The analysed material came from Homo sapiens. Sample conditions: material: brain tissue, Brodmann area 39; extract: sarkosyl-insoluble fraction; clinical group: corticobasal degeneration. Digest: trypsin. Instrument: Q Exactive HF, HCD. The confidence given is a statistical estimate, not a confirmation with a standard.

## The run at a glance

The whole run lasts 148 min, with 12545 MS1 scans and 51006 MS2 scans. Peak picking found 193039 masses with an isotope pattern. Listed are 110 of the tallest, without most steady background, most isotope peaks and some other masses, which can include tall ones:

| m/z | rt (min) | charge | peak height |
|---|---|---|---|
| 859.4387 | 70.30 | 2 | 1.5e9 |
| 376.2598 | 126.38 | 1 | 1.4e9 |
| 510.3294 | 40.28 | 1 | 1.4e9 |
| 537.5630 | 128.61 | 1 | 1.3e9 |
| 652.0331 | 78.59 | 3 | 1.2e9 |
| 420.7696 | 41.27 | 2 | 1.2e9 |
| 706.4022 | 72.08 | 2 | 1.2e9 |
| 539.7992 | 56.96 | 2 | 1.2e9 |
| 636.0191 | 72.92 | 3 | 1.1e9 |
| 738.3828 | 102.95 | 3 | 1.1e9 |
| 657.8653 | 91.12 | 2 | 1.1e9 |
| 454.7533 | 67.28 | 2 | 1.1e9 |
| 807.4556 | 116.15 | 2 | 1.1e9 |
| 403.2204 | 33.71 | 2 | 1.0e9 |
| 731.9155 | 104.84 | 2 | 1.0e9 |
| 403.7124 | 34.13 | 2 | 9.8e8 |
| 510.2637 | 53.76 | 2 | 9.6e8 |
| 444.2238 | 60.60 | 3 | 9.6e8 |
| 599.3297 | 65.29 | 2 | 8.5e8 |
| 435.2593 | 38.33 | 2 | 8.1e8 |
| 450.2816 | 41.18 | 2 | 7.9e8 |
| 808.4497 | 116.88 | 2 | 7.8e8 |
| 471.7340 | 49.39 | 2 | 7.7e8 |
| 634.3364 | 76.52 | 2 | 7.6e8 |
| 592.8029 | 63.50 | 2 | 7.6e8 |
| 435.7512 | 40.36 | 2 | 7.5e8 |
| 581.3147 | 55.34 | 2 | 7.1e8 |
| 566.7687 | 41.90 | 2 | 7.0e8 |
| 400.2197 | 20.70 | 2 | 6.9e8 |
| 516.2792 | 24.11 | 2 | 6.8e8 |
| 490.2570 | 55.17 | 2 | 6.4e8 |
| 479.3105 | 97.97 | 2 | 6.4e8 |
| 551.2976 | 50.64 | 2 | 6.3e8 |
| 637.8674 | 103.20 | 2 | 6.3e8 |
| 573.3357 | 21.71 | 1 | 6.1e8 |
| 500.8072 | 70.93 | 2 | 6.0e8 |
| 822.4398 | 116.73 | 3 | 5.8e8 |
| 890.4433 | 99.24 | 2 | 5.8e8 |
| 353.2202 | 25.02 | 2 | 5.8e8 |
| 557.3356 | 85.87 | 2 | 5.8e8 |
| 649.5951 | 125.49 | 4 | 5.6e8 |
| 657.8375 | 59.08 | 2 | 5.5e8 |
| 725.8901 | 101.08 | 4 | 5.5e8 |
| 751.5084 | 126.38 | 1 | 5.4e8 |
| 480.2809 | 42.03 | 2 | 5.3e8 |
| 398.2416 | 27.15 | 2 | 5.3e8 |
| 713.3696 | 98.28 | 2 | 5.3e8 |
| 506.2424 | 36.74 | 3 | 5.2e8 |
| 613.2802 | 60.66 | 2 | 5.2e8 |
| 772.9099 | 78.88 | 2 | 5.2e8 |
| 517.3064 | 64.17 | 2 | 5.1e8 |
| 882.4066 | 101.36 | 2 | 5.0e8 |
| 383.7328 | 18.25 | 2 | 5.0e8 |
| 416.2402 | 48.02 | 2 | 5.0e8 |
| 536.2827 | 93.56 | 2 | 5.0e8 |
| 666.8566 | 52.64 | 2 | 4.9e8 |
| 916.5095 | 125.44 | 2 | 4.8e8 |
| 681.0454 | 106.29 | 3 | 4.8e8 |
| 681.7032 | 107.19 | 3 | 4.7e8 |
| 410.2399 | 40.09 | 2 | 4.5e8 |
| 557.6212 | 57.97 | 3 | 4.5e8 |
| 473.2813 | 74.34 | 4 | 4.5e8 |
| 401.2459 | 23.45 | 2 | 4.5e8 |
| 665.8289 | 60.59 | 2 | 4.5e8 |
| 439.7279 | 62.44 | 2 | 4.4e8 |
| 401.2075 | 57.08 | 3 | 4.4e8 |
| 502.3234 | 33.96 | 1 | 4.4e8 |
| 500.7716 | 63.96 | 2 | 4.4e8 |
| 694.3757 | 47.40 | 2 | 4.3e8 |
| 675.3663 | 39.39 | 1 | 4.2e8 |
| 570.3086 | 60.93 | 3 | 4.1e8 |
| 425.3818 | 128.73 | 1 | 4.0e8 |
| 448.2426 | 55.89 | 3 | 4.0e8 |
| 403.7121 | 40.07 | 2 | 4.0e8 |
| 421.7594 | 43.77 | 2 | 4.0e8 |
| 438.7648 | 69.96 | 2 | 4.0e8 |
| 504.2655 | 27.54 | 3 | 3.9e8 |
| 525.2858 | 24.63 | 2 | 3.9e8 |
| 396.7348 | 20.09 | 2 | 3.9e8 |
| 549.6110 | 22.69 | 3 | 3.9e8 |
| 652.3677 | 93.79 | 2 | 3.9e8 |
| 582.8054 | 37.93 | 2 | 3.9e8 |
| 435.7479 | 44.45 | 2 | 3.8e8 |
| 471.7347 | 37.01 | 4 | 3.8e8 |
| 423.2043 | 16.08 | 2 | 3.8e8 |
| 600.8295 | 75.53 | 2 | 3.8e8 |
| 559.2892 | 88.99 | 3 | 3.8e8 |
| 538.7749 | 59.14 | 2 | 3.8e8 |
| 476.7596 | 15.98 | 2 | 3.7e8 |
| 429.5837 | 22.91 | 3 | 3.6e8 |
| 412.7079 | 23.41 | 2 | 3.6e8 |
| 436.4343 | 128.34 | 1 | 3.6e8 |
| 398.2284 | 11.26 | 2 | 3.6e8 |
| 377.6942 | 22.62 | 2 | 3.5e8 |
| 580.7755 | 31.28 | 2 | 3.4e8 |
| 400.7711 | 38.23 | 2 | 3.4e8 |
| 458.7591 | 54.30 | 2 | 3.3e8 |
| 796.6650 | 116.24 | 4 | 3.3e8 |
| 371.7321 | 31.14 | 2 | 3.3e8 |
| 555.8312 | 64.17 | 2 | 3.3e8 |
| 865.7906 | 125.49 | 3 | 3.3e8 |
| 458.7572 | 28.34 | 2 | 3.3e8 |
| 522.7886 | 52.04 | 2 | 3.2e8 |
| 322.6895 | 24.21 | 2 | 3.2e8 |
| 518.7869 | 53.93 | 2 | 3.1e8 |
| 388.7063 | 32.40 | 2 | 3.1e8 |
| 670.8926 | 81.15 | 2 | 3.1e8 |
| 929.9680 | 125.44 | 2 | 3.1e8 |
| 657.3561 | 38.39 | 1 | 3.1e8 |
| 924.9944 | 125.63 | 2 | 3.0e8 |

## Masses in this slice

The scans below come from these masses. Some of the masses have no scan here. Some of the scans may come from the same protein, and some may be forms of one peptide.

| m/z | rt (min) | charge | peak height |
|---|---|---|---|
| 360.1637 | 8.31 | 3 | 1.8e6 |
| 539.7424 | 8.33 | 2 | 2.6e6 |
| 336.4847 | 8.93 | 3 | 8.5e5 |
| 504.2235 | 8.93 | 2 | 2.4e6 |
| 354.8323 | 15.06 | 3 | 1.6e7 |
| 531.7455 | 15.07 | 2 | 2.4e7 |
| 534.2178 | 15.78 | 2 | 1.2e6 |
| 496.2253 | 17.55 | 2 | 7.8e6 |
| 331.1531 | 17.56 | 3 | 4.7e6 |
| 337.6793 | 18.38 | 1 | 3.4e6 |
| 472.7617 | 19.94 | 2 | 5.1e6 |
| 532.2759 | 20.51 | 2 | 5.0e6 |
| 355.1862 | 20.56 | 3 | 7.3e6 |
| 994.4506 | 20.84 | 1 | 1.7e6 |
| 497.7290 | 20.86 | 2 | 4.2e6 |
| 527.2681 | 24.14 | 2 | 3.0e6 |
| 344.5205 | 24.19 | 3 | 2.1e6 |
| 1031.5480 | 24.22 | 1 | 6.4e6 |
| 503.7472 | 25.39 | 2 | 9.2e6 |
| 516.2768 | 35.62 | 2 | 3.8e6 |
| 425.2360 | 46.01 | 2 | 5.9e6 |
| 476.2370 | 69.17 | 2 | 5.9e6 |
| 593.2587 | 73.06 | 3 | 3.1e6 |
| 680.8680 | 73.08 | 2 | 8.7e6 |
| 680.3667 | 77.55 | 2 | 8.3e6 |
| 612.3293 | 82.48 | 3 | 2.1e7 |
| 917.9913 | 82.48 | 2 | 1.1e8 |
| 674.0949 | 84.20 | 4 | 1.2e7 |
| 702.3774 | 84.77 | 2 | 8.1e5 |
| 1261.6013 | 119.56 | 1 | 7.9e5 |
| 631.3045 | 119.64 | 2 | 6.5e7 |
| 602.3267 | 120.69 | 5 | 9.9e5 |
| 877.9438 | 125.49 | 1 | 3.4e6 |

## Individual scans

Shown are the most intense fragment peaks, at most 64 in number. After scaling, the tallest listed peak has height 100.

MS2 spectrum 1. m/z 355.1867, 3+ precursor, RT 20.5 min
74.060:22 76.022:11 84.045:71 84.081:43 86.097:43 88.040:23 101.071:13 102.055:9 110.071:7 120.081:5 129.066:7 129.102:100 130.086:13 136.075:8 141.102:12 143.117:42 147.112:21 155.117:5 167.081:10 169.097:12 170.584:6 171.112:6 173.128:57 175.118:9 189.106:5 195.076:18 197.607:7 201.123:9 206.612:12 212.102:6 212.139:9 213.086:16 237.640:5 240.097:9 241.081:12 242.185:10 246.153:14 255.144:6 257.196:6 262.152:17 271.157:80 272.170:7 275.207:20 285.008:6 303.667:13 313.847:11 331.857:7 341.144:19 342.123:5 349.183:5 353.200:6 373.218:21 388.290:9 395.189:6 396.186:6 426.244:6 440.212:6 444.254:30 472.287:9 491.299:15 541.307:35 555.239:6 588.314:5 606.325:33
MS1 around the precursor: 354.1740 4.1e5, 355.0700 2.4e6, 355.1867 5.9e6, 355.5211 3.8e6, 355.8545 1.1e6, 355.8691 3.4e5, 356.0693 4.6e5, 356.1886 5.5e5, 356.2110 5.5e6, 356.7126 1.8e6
Fragment annotation: {"147.112": "y1 +K", "74.060": "y1++", "275.207": "y2 +K", "388.290": "y3 +L", "491.299": "y4 +C", "246.153": "y4++", "606.325": "y5 +D", "303.667": "y5++", "353.200": "y6++ +V", "129.102": "y1-H2O", "130.086": "y1-NH3", "257.196": "y2-H2O", "237.640": "y4-NH3++", "588.314": "y5-H2O", "240.097": "b2-H2O", "241.081": "b2-NH3", "341.144": "b3-H2O", "440.212": "b4-H2O", "555.239": "b5-H2O", "101.071": "a1", "349.183": "p-H2O+++", "84.045": "Imm-E-H2O", "84.081": "Imm-K-NH3", "86.097": "Imm-L/I", "88.040": "Imm-D", "102.055": "Imm-E"}
Proposed sequence: QETVDCLKK
Posterior probability: 99%
Competing matches: none
From: Calcium/calmodulin-dependent protein kinase type II subunit alpha (CAMK2A, Q9UQM7) (or a close relative)

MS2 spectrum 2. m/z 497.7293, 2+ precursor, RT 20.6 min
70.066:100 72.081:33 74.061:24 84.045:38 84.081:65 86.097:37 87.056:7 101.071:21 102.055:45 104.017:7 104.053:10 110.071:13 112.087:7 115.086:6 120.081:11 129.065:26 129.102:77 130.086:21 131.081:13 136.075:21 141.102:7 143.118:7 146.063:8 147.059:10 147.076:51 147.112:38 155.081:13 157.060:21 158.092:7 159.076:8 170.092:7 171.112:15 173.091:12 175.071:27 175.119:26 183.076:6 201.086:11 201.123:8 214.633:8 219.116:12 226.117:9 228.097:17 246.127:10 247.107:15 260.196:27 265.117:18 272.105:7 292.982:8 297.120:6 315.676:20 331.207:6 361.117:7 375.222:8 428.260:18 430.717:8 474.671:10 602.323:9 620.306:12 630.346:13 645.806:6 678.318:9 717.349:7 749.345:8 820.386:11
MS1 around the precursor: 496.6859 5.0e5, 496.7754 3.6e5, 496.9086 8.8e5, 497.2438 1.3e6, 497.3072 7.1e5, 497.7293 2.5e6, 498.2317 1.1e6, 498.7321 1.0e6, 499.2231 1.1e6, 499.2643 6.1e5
Fragment annotation: {"147.112": "y1 +K", "260.196": "y2 +L", "375.222": "y3 +D", "620.306": "y5 +NM", "749.345": "y6 +E", "820.386": "y7 +A", "175.071": "b2 +SS", "129.102": "y1-H2O", "130.086": "y1-NH3", "157.060": "b2-H2O", "228.097": "b3-H2O", "147.076": "a2", "361.117": "internal NMD", "84.045": "Imm-E-H2O", "84.081": "Imm-K-NH3", "86.097": "Imm-L/I", "87.056": "Imm-N", "102.055": "Imm-E", "104.053": "Imm-M"}
Proposed sequence: SSAENMDLK
Posterior probability: 99%
Competing matches: none
From: Reticulon-4 (RTN4, Q9NQC3)
Another precursor seems to contribute: TPC[+71.0371]VGDKDSSPGVR, 3+, precursor 496.91. Ions: y1 175.119, y3 331.207, y4 428.260, y6 602.323, y7 717.349

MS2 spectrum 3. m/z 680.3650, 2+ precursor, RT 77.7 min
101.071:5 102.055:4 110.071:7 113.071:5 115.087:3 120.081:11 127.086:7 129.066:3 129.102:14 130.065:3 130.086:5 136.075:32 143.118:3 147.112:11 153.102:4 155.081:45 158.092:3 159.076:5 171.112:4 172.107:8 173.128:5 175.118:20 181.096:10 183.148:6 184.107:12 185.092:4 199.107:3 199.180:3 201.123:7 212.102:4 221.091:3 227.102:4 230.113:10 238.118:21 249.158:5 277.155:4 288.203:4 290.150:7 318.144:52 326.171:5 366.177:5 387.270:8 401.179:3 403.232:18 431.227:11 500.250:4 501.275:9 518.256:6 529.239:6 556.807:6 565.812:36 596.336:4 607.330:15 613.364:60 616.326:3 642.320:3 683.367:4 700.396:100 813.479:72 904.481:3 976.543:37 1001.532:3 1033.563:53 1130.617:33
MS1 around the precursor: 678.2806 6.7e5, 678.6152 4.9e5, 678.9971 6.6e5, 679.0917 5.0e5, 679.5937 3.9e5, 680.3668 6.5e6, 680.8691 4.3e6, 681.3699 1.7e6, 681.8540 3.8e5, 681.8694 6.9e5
Fragment annotation: {"175.118": "y1 +R", "288.203": "y2 +L", "387.270": "y3 +V", "613.364": "y5 +PE", "700.396": "y6 +S", "813.479": "y7 +L", "976.543": "y8 +Y", "1033.563": "y9 +G", "1130.617": "y10 +P", "565.812": "y10++", "129.066": "b2 +AG", "230.113": "b3 +T", "158.092": "y1-NH3", "596.336": "y5-NH3", "683.367": "y6-NH3", "556.807": "y10-H2O++", "607.330": "y11-H2O++", "212.102": "b3-H2O", "366.177": "b5-H2O", "529.239": "b6-H2O", "642.320": "b7-H2O", "101.071": "a2", "127.086": "internal PG-CO", "155.081": "internal PG", "159.076": "internal GT", "171.112": "internal TP-CO", "173.128": "internal LS-CO", "181.096": "internal TP-H2O", "185.092": "internal SP", "199.107": "internal TP", "201.123": "internal LS", "221.091": "internal GY", "227.102": "internal PE", "249.158": "internal YL-CO", "277.155": "internal YL", "318.144": "internal PGY", "326.171": "internal PEV", "431.227": "internal PGYL", "518.256": "internal PGYLS", "102.055": "Imm-E", "136.075": "Imm-Y"}
Proposed sequence: AGTPGYLSPEVLR
Posterior probability: 99%
Competing matches: none
From: Calcium/calmodulin-dependent protein kinase type II subunit alpha (CAMK2A, Q9UQM7) (or a close relative)

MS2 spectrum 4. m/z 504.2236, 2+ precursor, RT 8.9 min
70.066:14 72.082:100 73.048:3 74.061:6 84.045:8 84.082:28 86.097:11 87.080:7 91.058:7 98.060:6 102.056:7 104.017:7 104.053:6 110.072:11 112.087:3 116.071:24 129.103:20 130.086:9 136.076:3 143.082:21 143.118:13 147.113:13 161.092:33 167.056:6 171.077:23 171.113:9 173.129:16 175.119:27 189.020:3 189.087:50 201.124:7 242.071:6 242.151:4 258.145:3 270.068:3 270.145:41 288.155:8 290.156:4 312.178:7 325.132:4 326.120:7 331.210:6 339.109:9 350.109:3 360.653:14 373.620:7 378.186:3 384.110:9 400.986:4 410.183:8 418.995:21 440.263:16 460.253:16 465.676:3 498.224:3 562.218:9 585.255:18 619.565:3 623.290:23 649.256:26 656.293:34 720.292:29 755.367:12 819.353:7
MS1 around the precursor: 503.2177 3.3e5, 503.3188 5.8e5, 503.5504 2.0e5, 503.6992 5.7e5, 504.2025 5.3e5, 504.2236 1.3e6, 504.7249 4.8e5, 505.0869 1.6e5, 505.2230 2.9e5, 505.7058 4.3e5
Fragment annotation: {"175.119": "y1 +R", "312.178": "y2 +H", "562.218": "y4 +CM[+15.9949]", "649.256": "y5 +S", "325.132": "y5++", "720.292": "y6 +A", "360.653": "y6++", "819.353": "y7 +V", "410.183": "y7++", "189.087": "b2 +ST", "288.155": "b3 +V", "498.224": "y4-CH4SO", "585.255": "y5-CH4SO", "656.293": "y6-CH4SO", "755.367": "y7-CH4SO", "378.186": "y7-CH4SO++", "171.077": "b2-H2O", "270.145": "b3-H2O", "161.092": "a2", "143.118": "internal VA-CO", "171.113": "internal VA", "173.129": "internal TV-CO", "201.124": "internal TV", "258.145": "internal VAS", "72.082": "Imm-V", "74.061": "Imm-T", "104.053": "Imm-M", "110.072": "Imm-H", "112.087": "Imm-R-NH3"}
Proposed sequence: STVASCM[+15.9949]HR
Posterior probability: 99%
Competing matches: none
From: Calcium/calmodulin-dependent protein kinase type II subunit alpha (CAMK2A, Q9UQM7)

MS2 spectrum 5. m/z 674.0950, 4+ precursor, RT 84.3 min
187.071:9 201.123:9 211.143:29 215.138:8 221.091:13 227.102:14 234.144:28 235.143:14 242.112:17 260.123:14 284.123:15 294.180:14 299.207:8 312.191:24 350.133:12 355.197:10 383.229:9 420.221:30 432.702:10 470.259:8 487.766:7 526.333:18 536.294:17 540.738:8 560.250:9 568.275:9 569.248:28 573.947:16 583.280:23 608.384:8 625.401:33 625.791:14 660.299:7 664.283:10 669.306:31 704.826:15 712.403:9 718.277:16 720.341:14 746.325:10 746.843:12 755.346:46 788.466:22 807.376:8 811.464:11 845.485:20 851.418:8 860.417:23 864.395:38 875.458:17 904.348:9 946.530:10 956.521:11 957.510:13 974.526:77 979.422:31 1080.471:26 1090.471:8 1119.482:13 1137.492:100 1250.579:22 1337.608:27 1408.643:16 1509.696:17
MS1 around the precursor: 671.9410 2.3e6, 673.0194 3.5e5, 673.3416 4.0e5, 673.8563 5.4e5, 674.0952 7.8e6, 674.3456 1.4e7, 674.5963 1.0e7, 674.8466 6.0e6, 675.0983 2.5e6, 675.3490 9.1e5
Fragment annotation: nothing assigned
Proposed sequence: no peptide assigned

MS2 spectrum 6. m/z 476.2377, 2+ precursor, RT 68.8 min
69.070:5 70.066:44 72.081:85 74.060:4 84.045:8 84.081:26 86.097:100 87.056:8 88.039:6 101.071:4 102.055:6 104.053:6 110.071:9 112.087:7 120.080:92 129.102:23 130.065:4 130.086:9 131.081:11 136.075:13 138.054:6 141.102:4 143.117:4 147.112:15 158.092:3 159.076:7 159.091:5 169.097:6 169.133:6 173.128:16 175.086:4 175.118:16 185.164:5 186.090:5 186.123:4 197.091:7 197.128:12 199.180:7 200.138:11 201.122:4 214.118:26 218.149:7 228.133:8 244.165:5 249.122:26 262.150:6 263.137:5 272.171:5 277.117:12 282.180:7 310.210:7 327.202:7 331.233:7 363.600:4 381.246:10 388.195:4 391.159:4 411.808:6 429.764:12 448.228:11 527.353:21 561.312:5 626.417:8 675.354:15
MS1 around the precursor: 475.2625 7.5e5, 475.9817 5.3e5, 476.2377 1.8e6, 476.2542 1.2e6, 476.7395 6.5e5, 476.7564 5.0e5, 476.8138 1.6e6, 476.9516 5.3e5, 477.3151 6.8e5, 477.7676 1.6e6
Fragment annotation: {"175.118": "y1 +R", "262.150": "y2 +S", "448.228": "y3 +W", "561.312": "y4 +L", "675.354": "y5 +N", "277.117": "b2 +FE", "391.159": "b3 +N", "158.092": "y1-NH3", "249.122": "a2", "84.045": "Imm-E-H2O", "86.097": "Imm-L/I", "87.056": "Imm-N", "102.055": "Imm-E", "112.087": "Imm-R-NH3", "120.080": "Imm-F", "159.091": "Imm-W"}
Proposed sequence: FENLWSR
Posterior probability: 60%
Competing matches: another sequence or form, probability 40%
From: Calcium/calmodulin-dependent protein kinase type II subunit alpha (CAMK2A, Q9UQM7), if the peptide is right

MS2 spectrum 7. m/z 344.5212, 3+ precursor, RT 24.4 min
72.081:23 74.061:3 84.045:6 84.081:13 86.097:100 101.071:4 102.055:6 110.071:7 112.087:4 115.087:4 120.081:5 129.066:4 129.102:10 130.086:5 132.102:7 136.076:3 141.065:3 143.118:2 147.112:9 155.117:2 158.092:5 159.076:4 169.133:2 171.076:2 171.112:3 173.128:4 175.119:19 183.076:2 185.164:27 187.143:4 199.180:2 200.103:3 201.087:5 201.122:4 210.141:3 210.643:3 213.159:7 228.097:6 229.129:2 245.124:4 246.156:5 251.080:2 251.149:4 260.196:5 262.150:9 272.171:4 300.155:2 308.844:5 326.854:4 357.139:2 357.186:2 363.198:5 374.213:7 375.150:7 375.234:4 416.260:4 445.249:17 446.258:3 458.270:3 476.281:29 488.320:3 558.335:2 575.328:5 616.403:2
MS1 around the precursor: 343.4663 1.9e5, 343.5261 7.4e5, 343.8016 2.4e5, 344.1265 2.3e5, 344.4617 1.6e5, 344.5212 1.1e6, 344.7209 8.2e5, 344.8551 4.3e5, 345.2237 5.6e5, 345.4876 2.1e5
Fragment annotation: {"175.119": "y1 +R", "246.156": "y2 +A", "374.213": "y3 +Q", "445.249": "y4 +A", "558.335": "y5 +I", "375.150": "b4", "158.092": "y1-NH3", "229.129": "y2-NH3", "357.186": "y3-NH3", "228.097": "b3-H2O", "357.139": "b4-H2O", "141.065": "internal SA-H2O", "159.076": "internal SA", "183.076": "internal AE-H2O", "185.164": "internal VI-CO", "200.103": "internal AQ", "201.087": "internal AE", "213.159": "internal VI", "300.155": "internal AEV", "72.081": "Imm-V", "84.045": "Imm-E-H2O", "86.097": "Imm-L/I", "101.071": "Imm-Q", "102.055": "Imm-E", "112.087": "Imm-R-NH3"}
Proposed sequence: SSAEVIAQAR
Posterior probability: 98%
Competing matches: none
From: Dihydropyrimidinase-related protein 2 (DPYSL2, Q16555)

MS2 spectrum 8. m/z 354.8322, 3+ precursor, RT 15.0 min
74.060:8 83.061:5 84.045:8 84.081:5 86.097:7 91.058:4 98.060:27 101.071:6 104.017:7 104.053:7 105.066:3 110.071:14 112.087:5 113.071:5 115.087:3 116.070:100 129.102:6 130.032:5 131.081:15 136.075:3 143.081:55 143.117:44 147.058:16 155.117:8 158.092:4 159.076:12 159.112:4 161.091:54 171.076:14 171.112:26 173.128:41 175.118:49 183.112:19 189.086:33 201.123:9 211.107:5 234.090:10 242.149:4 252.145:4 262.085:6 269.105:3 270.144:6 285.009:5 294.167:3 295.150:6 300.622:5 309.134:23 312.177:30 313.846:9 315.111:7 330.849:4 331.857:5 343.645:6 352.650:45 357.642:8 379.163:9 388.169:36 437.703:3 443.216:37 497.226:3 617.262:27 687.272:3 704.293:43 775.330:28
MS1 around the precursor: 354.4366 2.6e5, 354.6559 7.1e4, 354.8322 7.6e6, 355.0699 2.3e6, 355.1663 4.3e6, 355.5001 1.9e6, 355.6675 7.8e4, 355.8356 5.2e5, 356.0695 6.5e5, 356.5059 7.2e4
Compared with scan 4, the neutral mass is about 55.04 Da heavier. The peaks in common include scan 4's b2, y1 and y2. Moved by the same mass, divided by the ion's charge: that scan's y4 to 617.262, y5 to 704.293, y5++ to 352.650, y6 to 775.330, y6++ to 388.169.
Fragment annotation: {"175.118": "y1 +R", "312.177": "y2 +H", "443.216": "y3 +M", "617.262": "y4 +C[+71.0371]", "309.134": "y4++", "704.293": "y5 +S", "352.650": "y5++", "775.330": "y6 +A", "388.169": "y6++", "437.703": "y7++ +V", "189.086": "b2 +ST", "158.092": "y1-NH3", "294.167": "y2-H2O", "295.150": "y2-NH3", "300.622": "y4-NH3++", "687.272": "y5-NH3", "343.645": "y5-H2O++", "379.163": "y6-H2O++", "171.076": "b2-H2O", "270.144": "b3-H2O", "161.091": "a2", "131.081": "internal AS-CO", "143.117": "internal VA-CO", "159.076": "internal AS", "171.112": "internal VA", "173.128": "internal TV-CO", "183.112": "internal TV-H2O", "201.123": "internal TV", "234.090": "internal SC[+71.0371]-CO", "262.085": "internal SC[+71.0371]", "269.105": "internal MH", "74.060": "Imm-T", "104.053": "Imm-M", "110.071": "Imm-H", "112.087": "Imm-R-NH3"}
Proposed sequence: STVASC[+71.0371]MHR
Posterior probability: 99%
Competing matches: none
From: Calcium/calmodulin-dependent protein kinase type II subunit alpha (CAMK2A, Q9UQM7)

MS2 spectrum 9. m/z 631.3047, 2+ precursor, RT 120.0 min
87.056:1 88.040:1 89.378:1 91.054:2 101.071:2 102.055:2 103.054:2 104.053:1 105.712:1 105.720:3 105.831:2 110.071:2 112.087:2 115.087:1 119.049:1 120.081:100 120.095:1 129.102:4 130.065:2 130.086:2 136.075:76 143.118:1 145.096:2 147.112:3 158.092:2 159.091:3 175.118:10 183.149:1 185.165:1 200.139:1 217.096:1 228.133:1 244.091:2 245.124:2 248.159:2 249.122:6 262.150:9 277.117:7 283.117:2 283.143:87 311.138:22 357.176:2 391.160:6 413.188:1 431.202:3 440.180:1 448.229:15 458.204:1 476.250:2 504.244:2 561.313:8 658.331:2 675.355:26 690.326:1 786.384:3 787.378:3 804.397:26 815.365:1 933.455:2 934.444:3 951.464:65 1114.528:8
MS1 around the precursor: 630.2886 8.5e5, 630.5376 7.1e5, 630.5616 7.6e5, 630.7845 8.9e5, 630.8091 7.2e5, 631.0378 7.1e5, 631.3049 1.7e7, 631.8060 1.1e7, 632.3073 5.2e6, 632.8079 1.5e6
Fragment annotation: {"175.118": "y1 +R", "262.150": "y2 +S", "448.229": "y3 +W", "561.313": "y4 +L", "675.355": "y5 +N", "804.397": "y6 +E", "951.464": "y7 +F", "1114.528": "y8 +Y", "311.138": "b2 +FY", "458.204": "b3 +F", "158.092": "y1-NH3", "245.124": "y2-NH3", "431.202": "y3-NH3", "658.331": "y5-NH3", "786.384": "y6-H2O", "787.378": "y6-NH3", "933.455": "y7-H2O", "934.444": "y7-NH3", "283.143": "a2", "200.139": "internal NL-CO", "228.133": "internal NL", "244.091": "internal EN", "249.122": "internal FE-CO", "277.117": "internal FE", "357.176": "internal ENL", "391.160": "internal FEN", "440.180": "internal YFE", "504.244": "internal FENL", "87.056": "Imm-N", "102.055": "Imm-E", "112.087": "Imm-R-NH3", "120.081": "Imm-F", "136.075": "Imm-Y", "159.091": "Imm-W"}
Proposed sequence: FYFENLWSR
Posterior probability: 99%
Competing matches: none
From: Calcium/calmodulin-dependent protein kinase type II subunit alpha (CAMK2A, Q9UQM7)

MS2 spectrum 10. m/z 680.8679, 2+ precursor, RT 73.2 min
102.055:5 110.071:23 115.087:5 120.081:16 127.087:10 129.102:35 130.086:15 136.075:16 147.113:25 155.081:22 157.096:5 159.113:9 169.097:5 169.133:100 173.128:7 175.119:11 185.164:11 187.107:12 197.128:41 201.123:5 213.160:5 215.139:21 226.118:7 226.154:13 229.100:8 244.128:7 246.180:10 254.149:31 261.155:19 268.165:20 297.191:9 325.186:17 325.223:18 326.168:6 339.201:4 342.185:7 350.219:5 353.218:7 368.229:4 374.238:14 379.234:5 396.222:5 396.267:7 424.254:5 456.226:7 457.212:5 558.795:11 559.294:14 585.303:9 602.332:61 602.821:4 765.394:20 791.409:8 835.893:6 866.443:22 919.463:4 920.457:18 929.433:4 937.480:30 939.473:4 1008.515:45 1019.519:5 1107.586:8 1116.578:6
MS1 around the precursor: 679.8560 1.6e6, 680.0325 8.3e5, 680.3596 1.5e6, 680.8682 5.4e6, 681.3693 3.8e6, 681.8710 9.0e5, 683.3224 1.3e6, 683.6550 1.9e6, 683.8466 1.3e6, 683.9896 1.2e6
Fragment annotation: {"147.113": "y1 +K", "261.155": "y2 +N", "374.238": "y3 +L", "602.332": "y5 +PM", "765.394": "y6 +Y", "866.443": "y7 +T", "937.480": "y8 +A", "1008.515": "y9 +A", "1107.586": "y10 +V", "602.821": "y11++ +P", "157.096": "b2 +VG", "254.149": "b3 +P", "353.218": "b4 +V", "424.254": "b5 +A", "130.086": "y1-NH3", "244.128": "y2-NH3", "585.303": "y5-NH3", "919.463": "y8-H2O", "920.457": "y8-NH3", "129.102": "a2", "226.154": "a3", "325.223": "a4", "127.087": "internal GP-CO", "155.081": "internal GP", "169.133": "internal PV-CO", "197.128": "internal PV", "229.100": "internal PM", "268.165": "internal PVA", "325.186": "internal GPVA", "339.201": "internal PVAA", "342.185": "internal PML", "456.226": "internal PMLN", "136.075": "Imm-Y"}
Proposed sequence: VGPVAATYPMLNK
Posterior probability: 99%
Competing matches: none
From: Inositol-3-phosphate synthase 1 (ISYNA1, Q9NPH2)

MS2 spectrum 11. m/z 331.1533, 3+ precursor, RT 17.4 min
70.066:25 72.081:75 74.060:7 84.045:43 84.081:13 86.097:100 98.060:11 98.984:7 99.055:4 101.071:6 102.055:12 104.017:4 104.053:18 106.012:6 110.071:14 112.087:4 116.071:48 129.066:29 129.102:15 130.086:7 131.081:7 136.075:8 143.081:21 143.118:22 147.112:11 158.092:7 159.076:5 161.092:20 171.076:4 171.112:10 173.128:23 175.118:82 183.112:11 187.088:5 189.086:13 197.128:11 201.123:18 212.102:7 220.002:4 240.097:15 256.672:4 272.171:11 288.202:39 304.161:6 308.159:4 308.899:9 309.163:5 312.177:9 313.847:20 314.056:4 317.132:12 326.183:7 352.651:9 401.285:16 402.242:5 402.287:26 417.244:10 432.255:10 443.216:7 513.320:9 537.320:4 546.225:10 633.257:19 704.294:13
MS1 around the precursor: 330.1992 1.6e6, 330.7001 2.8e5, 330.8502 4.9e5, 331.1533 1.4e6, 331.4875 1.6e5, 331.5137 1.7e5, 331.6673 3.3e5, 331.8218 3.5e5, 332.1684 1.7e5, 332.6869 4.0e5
Compared with scan 8, this peptide measures about 71.04 Da lighter. Shared peaks include that scan's b2, y1, y2 and y3. Moved by the same mass, divided by the ion's charge: scan 8's y4 to 546.225, y5 to 633.257, y5++ to 317.132, y6 to 704.294, y6++ to 352.651.
Fragment annotation: {"175.118": "y1 +R", "312.177": "y2 +H", "443.216": "y3 +M", "546.225": "y4 +C", "633.257": "y5 +S", "317.132": "y5++", "704.294": "y6 +A", "352.651": "y6++", "189.086": "b2 +ST", "158.092": "y1-NH3", "171.076": "b2-H2O", "161.092": "a2", "72.081": "Imm-V", "74.060": "Imm-T", "104.053": "Imm-M", "110.071": "Imm-H", "112.087": "Imm-R-NH3"}
Proposed sequence: STVASCMHR
Posterior probability: 99%
Competing matches: none
From: Calcium/calmodulin-dependent protein kinase type II subunit alpha (CAMK2A, Q9UQM7)

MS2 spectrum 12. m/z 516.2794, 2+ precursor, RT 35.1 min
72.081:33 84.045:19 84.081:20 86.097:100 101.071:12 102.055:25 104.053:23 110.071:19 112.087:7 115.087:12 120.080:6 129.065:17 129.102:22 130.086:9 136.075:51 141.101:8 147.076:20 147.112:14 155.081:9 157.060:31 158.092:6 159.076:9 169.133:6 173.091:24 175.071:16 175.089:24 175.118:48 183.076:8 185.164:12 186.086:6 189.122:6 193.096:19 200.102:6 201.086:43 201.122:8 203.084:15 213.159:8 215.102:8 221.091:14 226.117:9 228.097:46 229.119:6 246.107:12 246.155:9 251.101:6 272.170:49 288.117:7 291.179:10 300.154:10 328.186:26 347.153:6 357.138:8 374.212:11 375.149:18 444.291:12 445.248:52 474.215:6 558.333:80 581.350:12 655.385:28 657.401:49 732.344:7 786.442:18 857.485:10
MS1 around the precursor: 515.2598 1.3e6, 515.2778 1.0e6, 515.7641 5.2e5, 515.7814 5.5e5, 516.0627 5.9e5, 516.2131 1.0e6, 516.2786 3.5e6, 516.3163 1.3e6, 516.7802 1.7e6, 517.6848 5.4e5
The same neutral mass as scan 7, in a different charge state, but 11 min later. Recurring here: that scan's b4, y1, y2, y3, y4 and y5.
Fragment annotation: {"175.118": "y1 +R", "246.155": "y2 +A", "374.212": "y3 +Q", "445.248": "y4 +A", "558.333": "y5 +I", "657.401": "y6 +V", "786.442": "y7 +E", "857.485": "y8 +A", "175.071": "b2 +SS", "246.107": "b3 +A", "375.149": "b4 +E", "474.215": "b5 +V", "158.092": "y1-NH3", "157.060": "b2-H2O", "228.097": "b3-H2O", "357.138": "b4-H2O", "147.076": "a2", "347.153": "a4", "159.076": "internal SA", "173.091": "internal AE-CO", "183.076": "internal AE-H2O", "185.164": "internal VI-CO", "200.102": "internal AQ", "201.086": "internal AE", "201.122": "internal EV-CO", "213.159": "internal VI", "229.119": "internal EV", "288.117": "internal SAE", "300.154": "internal AEV", "72.081": "Imm-V", "84.045": "Imm-E-H2O", "86.097": "Imm-L/I", "101.071": "Imm-Q", "102.055": "Imm-E", "112.087": "Imm-R-NH3"}
Proposed sequence: SSAEVIAQAR
Posterior probability: 99%
Competing matches: none
From: Dihydropyrimidinase-related protein 2 (DPYSL2, Q16555)

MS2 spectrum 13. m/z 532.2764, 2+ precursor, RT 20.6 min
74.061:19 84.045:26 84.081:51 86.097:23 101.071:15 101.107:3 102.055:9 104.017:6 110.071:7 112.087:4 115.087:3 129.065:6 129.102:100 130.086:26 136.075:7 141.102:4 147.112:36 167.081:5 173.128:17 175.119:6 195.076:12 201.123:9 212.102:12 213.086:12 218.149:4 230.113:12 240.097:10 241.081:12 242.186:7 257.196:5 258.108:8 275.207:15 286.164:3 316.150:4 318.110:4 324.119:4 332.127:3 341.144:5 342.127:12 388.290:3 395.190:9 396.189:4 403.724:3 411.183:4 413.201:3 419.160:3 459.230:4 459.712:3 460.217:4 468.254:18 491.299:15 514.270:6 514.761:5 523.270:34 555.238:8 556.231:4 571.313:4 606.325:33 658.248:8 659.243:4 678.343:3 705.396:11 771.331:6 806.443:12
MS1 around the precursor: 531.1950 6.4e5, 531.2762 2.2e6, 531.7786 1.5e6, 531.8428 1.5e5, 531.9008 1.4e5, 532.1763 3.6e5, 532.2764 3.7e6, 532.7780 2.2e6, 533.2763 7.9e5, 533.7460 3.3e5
The same neutral mass as scan 1, at another charge and at about the same time. Recurring here: scan 1's y1, y2, y3, y4 and y5.
Fragment annotation: {"147.112": "y1 +K", "275.207": "y2 +K", "388.290": "y3 +L", "491.299": "y4 +C", "606.325": "y5 +D", "705.396": "y6 +V", "806.443": "y7 +T", "403.724": "y7++", "258.108": "b2 +QE", "129.102": "y1-H2O", "130.086": "y1-NH3", "257.196": "y2-H2O", "240.097": "b2-H2O", "241.081": "b2-NH3", "341.144": "b3-H2O", "342.127": "b3-NH3", "555.238": "b5-H2O", "658.248": "b6-H2O", "771.331": "b7-H2O", "101.071": "a1", "230.113": "a2", "523.270": "p-H2O++", "173.128": "internal TV-CO", "201.123": "internal TV", "242.186": "internal LK", "316.150": "internal TVD", "318.110": "internal VDC", "332.127": "internal DCL", "419.160": "internal TVDC", "74.061": "Imm-T", "84.045": "Imm-E-H2O", "84.081": "Imm-K-NH3", "86.097": "Imm-L/I", "101.107": "Imm-K", "102.055": "Imm-E"}
Proposed sequence: QETVDCLKK
Posterior probability: 99%
Competing matches: none
From: Calcium/calmodulin-dependent protein kinase type II subunit alpha (CAMK2A, Q9UQM7) (or a close relative)

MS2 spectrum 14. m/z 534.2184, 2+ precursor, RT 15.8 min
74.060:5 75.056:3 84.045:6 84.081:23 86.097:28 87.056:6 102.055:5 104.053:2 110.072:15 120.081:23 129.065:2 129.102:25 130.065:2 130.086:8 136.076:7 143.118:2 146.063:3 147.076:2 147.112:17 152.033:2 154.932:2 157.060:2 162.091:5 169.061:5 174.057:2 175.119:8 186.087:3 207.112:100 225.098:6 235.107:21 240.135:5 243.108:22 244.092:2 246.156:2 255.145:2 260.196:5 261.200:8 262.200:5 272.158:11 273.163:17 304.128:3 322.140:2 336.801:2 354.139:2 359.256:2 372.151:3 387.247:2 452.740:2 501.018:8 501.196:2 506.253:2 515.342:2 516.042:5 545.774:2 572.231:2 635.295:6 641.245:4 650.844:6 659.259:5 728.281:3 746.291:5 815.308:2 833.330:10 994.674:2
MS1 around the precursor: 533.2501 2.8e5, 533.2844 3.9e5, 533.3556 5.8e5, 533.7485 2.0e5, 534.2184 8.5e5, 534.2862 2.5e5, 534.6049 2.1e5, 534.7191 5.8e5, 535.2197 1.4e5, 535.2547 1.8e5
Fragment annotation: {"243.108": "y2 +HS", "372.151": "y3 +E", "501.196": "y4 +E", "572.231": "y5 +A", "659.259": "y6 +S", "746.291": "y7 +S", "833.330": "y8 +S", "235.107": "b2 +SF", "322.140": "b3 +S", "225.098": "y2-H2O", "354.139": "y3-H2O", "641.245": "y6-H2O", "728.281": "y7-H2O", "815.308": "y8-H2O", "304.128": "b3-H2O", "207.112": "a2", "84.045": "Imm-E-H2O", "102.055": "Imm-E", "110.072": "Imm-H", "120.081": "Imm-F"}
Proposed sequence: SFSSSAEEHS
Posterior probability: 99%
Competing matches: none
From: Small glutamine-rich tetratricopeptide repeat-containing protein beta (SGTB, Q96EQ0)

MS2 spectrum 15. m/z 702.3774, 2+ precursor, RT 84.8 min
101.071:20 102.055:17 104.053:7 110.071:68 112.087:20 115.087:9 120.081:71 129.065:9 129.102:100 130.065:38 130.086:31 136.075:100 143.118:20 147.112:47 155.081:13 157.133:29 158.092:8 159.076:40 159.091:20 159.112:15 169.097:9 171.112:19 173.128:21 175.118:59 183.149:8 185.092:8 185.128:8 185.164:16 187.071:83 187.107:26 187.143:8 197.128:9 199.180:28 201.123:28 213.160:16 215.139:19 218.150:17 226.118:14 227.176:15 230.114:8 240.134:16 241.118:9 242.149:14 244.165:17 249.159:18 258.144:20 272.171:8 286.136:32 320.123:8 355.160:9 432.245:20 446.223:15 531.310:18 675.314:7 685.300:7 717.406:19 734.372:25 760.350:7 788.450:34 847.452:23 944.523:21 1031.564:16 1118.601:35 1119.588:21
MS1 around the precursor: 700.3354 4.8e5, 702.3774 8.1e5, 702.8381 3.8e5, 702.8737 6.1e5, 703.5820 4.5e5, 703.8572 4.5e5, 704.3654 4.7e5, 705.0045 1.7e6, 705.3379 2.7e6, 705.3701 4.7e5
Fragment annotation: {"147.112": "y1 +K", "218.150": "y2 +A", "432.245": "y4 +DV", "531.310": "y5 +V", "717.406": "y7 +SV", "788.450": "y8 +A", "944.523": "y10 +GV", "1031.564": "y11 +S", "1118.601": "y12 +S", "187.071": "b2 +DA", "286.136": "b3 +V", "129.102": "y1-H2O", "130.086": "y1-NH3", "201.123": "y2-NH3", "355.160": "b4-H2O", "159.076": "a2", "258.144": "a3"}
Proposed sequence: DAVSSGVASVVDVAK
Posterior probability: 90%
Competing matches: none
From: Perilipin-4 (PLIN4, Q96Q06)

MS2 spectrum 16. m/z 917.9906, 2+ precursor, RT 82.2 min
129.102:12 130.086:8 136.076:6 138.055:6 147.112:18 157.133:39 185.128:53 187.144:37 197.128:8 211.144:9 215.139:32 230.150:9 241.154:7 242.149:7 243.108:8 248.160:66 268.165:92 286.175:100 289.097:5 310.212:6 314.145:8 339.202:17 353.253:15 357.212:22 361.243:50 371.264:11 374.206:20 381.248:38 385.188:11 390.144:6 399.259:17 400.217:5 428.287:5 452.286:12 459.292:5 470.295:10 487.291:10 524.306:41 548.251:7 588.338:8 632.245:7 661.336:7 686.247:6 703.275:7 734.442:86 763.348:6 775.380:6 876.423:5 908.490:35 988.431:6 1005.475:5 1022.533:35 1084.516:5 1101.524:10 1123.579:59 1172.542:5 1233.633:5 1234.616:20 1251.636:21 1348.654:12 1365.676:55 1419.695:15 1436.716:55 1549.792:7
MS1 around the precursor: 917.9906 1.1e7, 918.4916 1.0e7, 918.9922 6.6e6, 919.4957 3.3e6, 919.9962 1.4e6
Fragment annotation: {"147.112": "y1 +K", "248.160": "y2 +T", "361.243": "y3 +I", "524.306": "y4 +Y", "734.442": "y6 +PL", "908.490": "y7 +C[+71.0371]", "1022.533": "y8 +N", "1123.579": "y9 +T", "1251.636": "y10 +Q", "1365.676": "y11 +N", "1436.716": "y12 +A", "1549.792": "y13 +I", "185.128": "b2 +AI", "286.175": "b3 +T", "399.259": "b4 +I", "470.295": "b5 +A", "1101.524": "b10", "129.102": "y1-H2O", "130.086": "y1-NH3", "230.150": "y2-H2O", "1233.633": "y10-H2O", "1234.616": "y10-NH3", "1348.654": "y11-NH3", "1419.695": "y12-NH3", "268.165": "b3-H2O", "381.248": "b4-H2O", "452.286": "b5-H2O", "1084.516": "b10-NH3", "157.133": "a2", "371.264": "a4", "187.144": "internal IT-CO", "197.128": "internal IT-H2O", "211.144": "internal PL", "215.139": "internal IT", "243.108": "internal NQ", "289.097": "internal NC[+71.0371]", "314.145": "internal ANQ", "374.206": "internal PLY", "385.188": "internal C[+71.0371]PL", "390.144": "internal TNC[+71.0371]", "400.217": "internal TIAN", "487.291": "internal PLYI", "548.251": "internal C[+71.0371]PLY", "588.338": "internal PLYIT", "136.076": "Imm-Y"}
Proposed sequence: AITIANQTNC[+71.0371]PLYITK
Posterior probability: 99%
Competing matches: none
From: Dihydropyrimidinase-related protein 2 (DPYSL2, Q16555)

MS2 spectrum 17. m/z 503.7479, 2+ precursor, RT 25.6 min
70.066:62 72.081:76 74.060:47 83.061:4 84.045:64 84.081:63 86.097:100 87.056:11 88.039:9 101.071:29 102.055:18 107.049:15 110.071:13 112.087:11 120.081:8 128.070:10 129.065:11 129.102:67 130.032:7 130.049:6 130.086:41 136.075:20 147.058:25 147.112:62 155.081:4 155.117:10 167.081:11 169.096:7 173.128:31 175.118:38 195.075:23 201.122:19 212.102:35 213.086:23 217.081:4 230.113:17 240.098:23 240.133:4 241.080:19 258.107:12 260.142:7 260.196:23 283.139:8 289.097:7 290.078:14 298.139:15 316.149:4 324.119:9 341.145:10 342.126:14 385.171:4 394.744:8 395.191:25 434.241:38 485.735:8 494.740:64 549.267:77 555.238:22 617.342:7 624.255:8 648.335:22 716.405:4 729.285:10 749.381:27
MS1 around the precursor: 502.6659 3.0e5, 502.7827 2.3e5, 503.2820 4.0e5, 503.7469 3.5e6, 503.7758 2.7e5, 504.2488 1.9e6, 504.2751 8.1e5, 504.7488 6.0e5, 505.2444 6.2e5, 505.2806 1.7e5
Against scan 13, this peptide measures about 57.06 Da lighter. Recurring here: that scan's b2 and y1. Moved by the same mass: that scan's y4 to 434.241 (y3 here), y5 to 549.267 (y4 here), y6 to 648.335 (y5 here), y7 to 749.381 (y6 here).
Fragment annotation: {"147.112": "y1 +K", "260.196": "y2 +L", "434.241": "y3 +C[+71.0371]", "549.267": "y4 +D", "648.335": "y5 +V", "749.381": "y6 +T", "258.107": "b2 +QE", "129.102": "y1-H2O", "130.086": "y1-NH3", "240.098": "b2-H2O", "241.080": "b2-NH3", "341.145": "b3-H2O", "342.126": "b3-NH3", "555.238": "b5-H2O", "729.285": "b6-H2O", "101.071": "a1", "230.113": "a2", "494.740": "p-H2O++", "173.128": "internal TV-CO", "201.122": "internal TV", "290.078": "internal DC[+71.0371]", "298.139": "internal TVD-H2O", "316.149": "internal TVD", "72.081": "Imm-V", "74.060": "Imm-T", "84.045": "Imm-E-H2O", "84.081": "Imm-K-NH3", "86.097": "Imm-L/I", "88.039": "Imm-D", "102.055": "Imm-E"}
Proposed sequence: QETVDC[+71.0371]LK
Posterior probability: 99%
Competing matches: none
From: Calcium/calmodulin-dependent protein kinase type II subunit alpha (CAMK2A, Q9UQM7) (or a close relative)

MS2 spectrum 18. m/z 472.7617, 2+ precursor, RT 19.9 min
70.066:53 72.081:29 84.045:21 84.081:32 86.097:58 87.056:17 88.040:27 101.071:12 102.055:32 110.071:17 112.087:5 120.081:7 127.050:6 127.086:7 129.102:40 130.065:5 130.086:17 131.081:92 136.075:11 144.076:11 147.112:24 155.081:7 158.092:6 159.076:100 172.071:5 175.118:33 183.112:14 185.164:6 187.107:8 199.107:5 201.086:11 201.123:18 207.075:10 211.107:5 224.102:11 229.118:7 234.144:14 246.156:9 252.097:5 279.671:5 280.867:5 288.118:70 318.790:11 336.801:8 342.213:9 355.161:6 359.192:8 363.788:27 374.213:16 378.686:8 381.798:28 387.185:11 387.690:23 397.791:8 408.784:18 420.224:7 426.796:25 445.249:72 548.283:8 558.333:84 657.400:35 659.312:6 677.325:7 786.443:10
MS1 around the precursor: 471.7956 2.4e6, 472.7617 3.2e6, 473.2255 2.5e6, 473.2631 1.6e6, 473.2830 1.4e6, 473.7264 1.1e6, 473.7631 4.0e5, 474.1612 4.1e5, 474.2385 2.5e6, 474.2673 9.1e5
Relative to scan 7, the neutral mass is about 87.03 Da lighter. Recurring here: that scan's y1, y2, y3, y4 and y5. Moved by the same mass: scan 7's b4 to 288.118 (b3 here).
Fragment annotation: {"175.118": "y1 +R", "246.156": "y2 +A", "374.213": "y3 +Q", "445.249": "y4 +A", "558.333": "y5 +I", "279.671": "y5++", "657.400": "y6 +V", "786.443": "y7 +E", "159.076": "b2 +SA", "288.118": "b3 +E", "387.185": "b4 +V", "158.092": "y1-NH3", "131.081": "a2", "359.192": "a4", "201.086": "internal AE", "201.123": "internal EV-CO", "211.107": "internal EV-H2O", "229.118": "internal EV", "72.081": "Imm-V", "84.045": "Imm-E-H2O", "86.097": "Imm-L/I", "101.071": "Imm-Q", "102.055": "Imm-E", "112.087": "Imm-R-NH3"}
Proposed sequence: SAEVIAQAR
Posterior probability: 99%
Competing matches: none
From: Dihydropyrimidinase-related protein 2 (DPYSL2, Q16555)

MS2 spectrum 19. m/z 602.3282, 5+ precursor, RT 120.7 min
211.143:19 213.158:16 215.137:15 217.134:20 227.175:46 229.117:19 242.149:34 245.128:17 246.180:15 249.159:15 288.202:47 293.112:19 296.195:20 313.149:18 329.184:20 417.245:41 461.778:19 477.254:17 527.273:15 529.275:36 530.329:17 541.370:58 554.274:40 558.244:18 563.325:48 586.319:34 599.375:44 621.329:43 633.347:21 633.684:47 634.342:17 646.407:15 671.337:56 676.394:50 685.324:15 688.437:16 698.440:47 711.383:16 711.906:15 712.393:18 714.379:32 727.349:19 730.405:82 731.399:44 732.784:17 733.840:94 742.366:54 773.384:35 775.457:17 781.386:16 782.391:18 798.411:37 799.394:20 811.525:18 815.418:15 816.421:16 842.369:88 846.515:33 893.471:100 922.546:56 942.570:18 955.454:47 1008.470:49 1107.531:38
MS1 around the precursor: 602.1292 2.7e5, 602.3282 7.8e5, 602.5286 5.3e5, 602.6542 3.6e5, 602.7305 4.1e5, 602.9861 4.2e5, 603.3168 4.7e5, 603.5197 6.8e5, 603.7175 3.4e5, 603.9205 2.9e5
Fragment annotation: {"246.180": "y2 +VK", "541.370": "y5 +PVV", "688.437": "y6 +F", "922.546": "y8 +PH", "461.778": "y8++", "775.457": "y14++", "633.347": "y17+++ +PNH", "731.399": "y19+++ +FF", "245.128": "b2 +FP", "586.319": "b5 +LVE", "714.379": "b6 +Q", "815.418": "b7 +T", "529.275": "b13+++", "798.411": "b7-NH3", "217.134": "a2", "296.195": "internal PVV", "477.254": "internal PNHK", "633.684": "y17+++ iso1", "816.421": "b7 iso1"}
Proposed sequence: FPLVEQTFFPNHKPMVTAPHFPVVVK picked at isotope +1
Posterior probability: 85%
Competing matches: another sequence or form, probability 15%
From: Synapsin-3 (SYN3, O14994)

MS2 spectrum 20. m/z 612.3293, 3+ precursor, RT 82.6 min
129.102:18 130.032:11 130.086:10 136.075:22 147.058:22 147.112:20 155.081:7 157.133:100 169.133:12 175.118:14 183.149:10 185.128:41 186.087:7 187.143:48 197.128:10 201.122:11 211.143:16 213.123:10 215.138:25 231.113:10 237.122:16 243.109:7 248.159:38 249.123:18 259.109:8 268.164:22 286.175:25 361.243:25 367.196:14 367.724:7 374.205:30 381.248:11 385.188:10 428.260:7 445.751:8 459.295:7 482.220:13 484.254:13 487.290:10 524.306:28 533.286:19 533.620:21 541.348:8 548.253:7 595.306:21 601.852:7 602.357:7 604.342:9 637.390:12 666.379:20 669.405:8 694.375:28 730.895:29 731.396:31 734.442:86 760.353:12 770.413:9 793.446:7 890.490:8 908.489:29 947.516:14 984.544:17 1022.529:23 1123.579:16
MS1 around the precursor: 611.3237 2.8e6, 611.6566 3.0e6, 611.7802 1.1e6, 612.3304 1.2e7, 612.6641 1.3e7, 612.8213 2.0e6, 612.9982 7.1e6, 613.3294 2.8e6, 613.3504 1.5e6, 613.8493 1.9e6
The same neutral mass as scan 16, in a different charge state and at about the same time. Shared peaks include scan 16's y1, y2, y3, y4, y6, y7, y8 and y9.
Fragment annotation: {"147.112": "y1 +K", "248.159": "y2 +T", "361.243": "y3 +I", "524.306": "y4 +Y", "637.390": "y5 +L", "734.442": "y6 +P", "367.724": "y6++", "908.489": "y7 +C[+71.0371]", "1022.529": "y8 +N", "1123.579": "y9 +T", "185.128": "b2 +AI", "286.175": "b3 +T", "129.102": "y1-H2O", "130.086": "y1-NH3", "268.164": "b3-H2O", "381.248": "b4-H2O", "157.133": "a2", "183.149": "internal PL-CO", "186.087": "internal AN", "187.143": "internal IT-CO", "197.128": "internal IT-H2O", "211.143": "internal PL", "215.138": "internal IT", "243.109": "internal NQ", "374.205": "internal PLY", "385.188": "internal C[+71.0371]PL", "487.290": "internal PLYI", "548.253": "internal C[+71.0371]PLY", "136.075": "Imm-Y"}
Proposed sequence: AITIANQTNC[+71.0371]PLYITK
Posterior probability: 99%
Competing matches: none
From: Dihydropyrimidinase-related protein 2 (DPYSL2, Q16555)

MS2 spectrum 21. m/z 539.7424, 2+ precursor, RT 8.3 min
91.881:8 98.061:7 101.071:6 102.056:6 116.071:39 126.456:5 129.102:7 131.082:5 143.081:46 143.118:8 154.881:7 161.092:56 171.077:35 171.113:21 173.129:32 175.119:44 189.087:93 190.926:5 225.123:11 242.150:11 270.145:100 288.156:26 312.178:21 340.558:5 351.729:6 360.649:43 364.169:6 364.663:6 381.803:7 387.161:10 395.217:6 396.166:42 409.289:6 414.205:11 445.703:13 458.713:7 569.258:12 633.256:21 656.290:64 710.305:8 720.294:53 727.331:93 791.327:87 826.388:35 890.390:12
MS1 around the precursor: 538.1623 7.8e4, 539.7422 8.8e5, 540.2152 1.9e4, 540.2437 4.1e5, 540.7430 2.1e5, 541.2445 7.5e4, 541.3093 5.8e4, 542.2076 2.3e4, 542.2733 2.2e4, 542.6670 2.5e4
Relative to scan 4, the neutral mass is about 71.04 Da heavier. Recurring here: scan 4's b2, b3, y1 and y2. Shifted by that mass, divided by the ion's charge: that scan's y4 to 633.256, y5 to 720.294, y5++ to 360.649, y6 to 791.327, y6++ to 396.166.
Fragment annotation: {"175.119": "y1 +R", "312.178": "y2 +H", "633.256": "y4 +C[+71.0371]M[+15.9949]", "720.294": "y5 +S", "360.649": "y5++", "791.327": "y6 +A", "396.166": "y6++", "890.390": "y7 +V", "445.703": "y7++", "189.087": "b2 +ST", "288.156": "b3 +V", "395.217": "y3-CH4SO", "569.258": "y4-CH4SO", "656.290": "y5-CH4SO", "727.331": "y6-CH4SO", "364.169": "y6-CH4SO++", "387.161": "y6-H2O++", "171.077": "b2-H2O", "270.145": "b3-H2O", "161.092": "a2", "143.118": "internal VA-CO", "171.113": "internal VA"}
Proposed sequence: STVASC[+71.0371]M[+15.9949]HR
Posterior probability: 99%
Competing matches: none
From: Calcium/calmodulin-dependent protein kinase type II subunit alpha (CAMK2A, Q9UQM7)

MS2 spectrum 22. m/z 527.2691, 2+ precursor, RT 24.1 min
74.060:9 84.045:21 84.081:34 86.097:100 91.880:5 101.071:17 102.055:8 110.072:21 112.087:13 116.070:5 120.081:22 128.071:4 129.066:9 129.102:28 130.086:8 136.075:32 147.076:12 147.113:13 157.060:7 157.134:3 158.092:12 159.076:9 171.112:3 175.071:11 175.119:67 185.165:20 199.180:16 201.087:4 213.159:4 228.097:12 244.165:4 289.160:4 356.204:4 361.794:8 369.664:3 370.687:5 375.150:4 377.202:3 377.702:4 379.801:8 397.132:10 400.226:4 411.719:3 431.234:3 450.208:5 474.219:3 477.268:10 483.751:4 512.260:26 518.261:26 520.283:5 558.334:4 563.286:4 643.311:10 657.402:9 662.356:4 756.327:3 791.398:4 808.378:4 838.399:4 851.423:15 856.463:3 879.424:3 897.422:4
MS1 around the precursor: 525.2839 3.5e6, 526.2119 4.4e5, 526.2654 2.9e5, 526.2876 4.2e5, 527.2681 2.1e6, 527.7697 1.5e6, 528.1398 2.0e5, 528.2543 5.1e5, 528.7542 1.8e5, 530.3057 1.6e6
Relative to scan 12, this peptide measures about 21.98 Da heavier. Recurring here: scan 12's b2, y1, y5 and y6. Moved by the same mass: scan 12's b4 to 397.132.
Fragment annotation: {"175.119": "y1 +R", "558.334": "y5", "657.402": "y6 +V", "483.751": "y9++ +SAE[+21.9819]", "175.071": "b2 +SS", "397.132": "b4 +AE[+21.9819]", "808.378": "b8", "879.424": "b9 +A", "158.092": "y1-NH3", "356.204": "y3-H2O", "791.398": "y7-NH3", "431.234": "y8-H2O++", "157.060": "b2-H2O", "228.097": "b3-H2O", "147.076": "a2", "851.423": "a9", "518.261": "p-H2O++", "84.045": "Imm-Q-NH3", "86.097": "Imm-L/I", "101.071": "Imm-Q", "112.087": "Imm-R-NH3"}
Proposed sequence: SSAEVIAQAR and a sodium ion in place of a proton (+21.982 Da), position not fixed by the fragments
Posterior probability: 90%
Competing matches: none
From: Dihydropyrimidinase-related protein 2 (DPYSL2, Q16555)

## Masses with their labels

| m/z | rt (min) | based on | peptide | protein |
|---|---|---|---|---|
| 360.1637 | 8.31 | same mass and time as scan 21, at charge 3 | STVASC[+71.0371]M[+15.9949]HR | CAMK2A |
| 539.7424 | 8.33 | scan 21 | STVASC[+71.0371]M[+15.9949]HR | CAMK2A |
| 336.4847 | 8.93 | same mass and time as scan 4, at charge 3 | STVASCM[+15.9949]HR | CAMK2A |
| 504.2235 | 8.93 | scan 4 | STVASCM[+15.9949]HR | CAMK2A |
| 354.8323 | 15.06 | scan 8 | STVASC[+71.0371]MHR | CAMK2A |
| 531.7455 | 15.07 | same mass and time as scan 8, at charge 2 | STVASC[+71.0371]MHR | CAMK2A |
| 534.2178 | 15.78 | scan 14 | SFSSSAEEHS | SGTB |
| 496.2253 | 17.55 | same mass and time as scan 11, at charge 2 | STVASCMHR | CAMK2A |
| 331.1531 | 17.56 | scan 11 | STVASCMHR | CAMK2A |
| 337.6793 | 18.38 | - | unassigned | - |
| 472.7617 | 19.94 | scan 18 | SAEVIAQAR | DPYSL2 |
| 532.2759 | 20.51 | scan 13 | QETVDCLKK | CAMK2A (or a close relative) |
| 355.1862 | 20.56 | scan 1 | QETVDCLKK | CAMK2A (or a close relative) |
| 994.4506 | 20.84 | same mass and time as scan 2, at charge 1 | SSAENMDLK | RTN4 |
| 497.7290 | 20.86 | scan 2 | SSAENMDLK | RTN4 |
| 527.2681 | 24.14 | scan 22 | SSAEVIAQAR with a sodium ion in place of a proton (+21.982 Da); the site is not settled | DPYSL2 |
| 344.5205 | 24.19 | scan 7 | SSAEVIAQAR | DPYSL2 |
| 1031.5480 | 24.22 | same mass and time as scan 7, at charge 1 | SSAEVIAQAR | DPYSL2 |
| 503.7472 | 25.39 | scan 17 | QETVDC[+71.0371]LK | CAMK2A (or a close relative) |
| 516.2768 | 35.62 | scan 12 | SSAEVIAQAR | DPYSL2 |
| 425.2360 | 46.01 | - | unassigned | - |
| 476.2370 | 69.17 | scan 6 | FENLWSR (uncertain) | CAMK2A, if the peptide is right |
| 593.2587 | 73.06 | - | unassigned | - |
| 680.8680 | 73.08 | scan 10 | VGPVAATYPMLNK | ISYNA1 |
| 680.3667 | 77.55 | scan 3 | AGTPGYLSPEVLR | CAMK2A (or a close relative) |
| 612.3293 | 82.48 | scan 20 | AITIANQTNC[+71.0371]PLYITK | DPYSL2 |
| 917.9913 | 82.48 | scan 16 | AITIANQTNC[+71.0371]PLYITK | DPYSL2 |
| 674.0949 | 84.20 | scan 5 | unassigned | - |
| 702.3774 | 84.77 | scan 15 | DAVSSGVASVVDVAK | PLIN4 |
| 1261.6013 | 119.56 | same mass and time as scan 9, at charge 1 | FYFENLWSR | CAMK2A |
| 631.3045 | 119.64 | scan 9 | FYFENLWSR | CAMK2A |
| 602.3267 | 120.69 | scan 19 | FPLVEQTFFPNHKPMVTAPHFPVVVK picked at isotope +1 | SYN3 |
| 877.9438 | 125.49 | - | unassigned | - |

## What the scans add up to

- Scans 1, 3, 4, 8, 9, 11, 13, 17 and 21: 5 peptides of Calcium/calmodulin-dependent protein kinase type II subunit alpha (CAMK2A, Q9UQM7). These scans cover residues 174-186, 275-292 and 397-405 of its 478 residues. 3 of the peptides could also come from a close relative. Scan 6 may belong here too.
- Scans 7, 12, 16, 18, 20 and 22: 3 peptides of Dihydropyrimidinase-related protein 2 (DPYSL2, Q16555). These scans cover residues 239-254 and 259-268 of its 572 residues.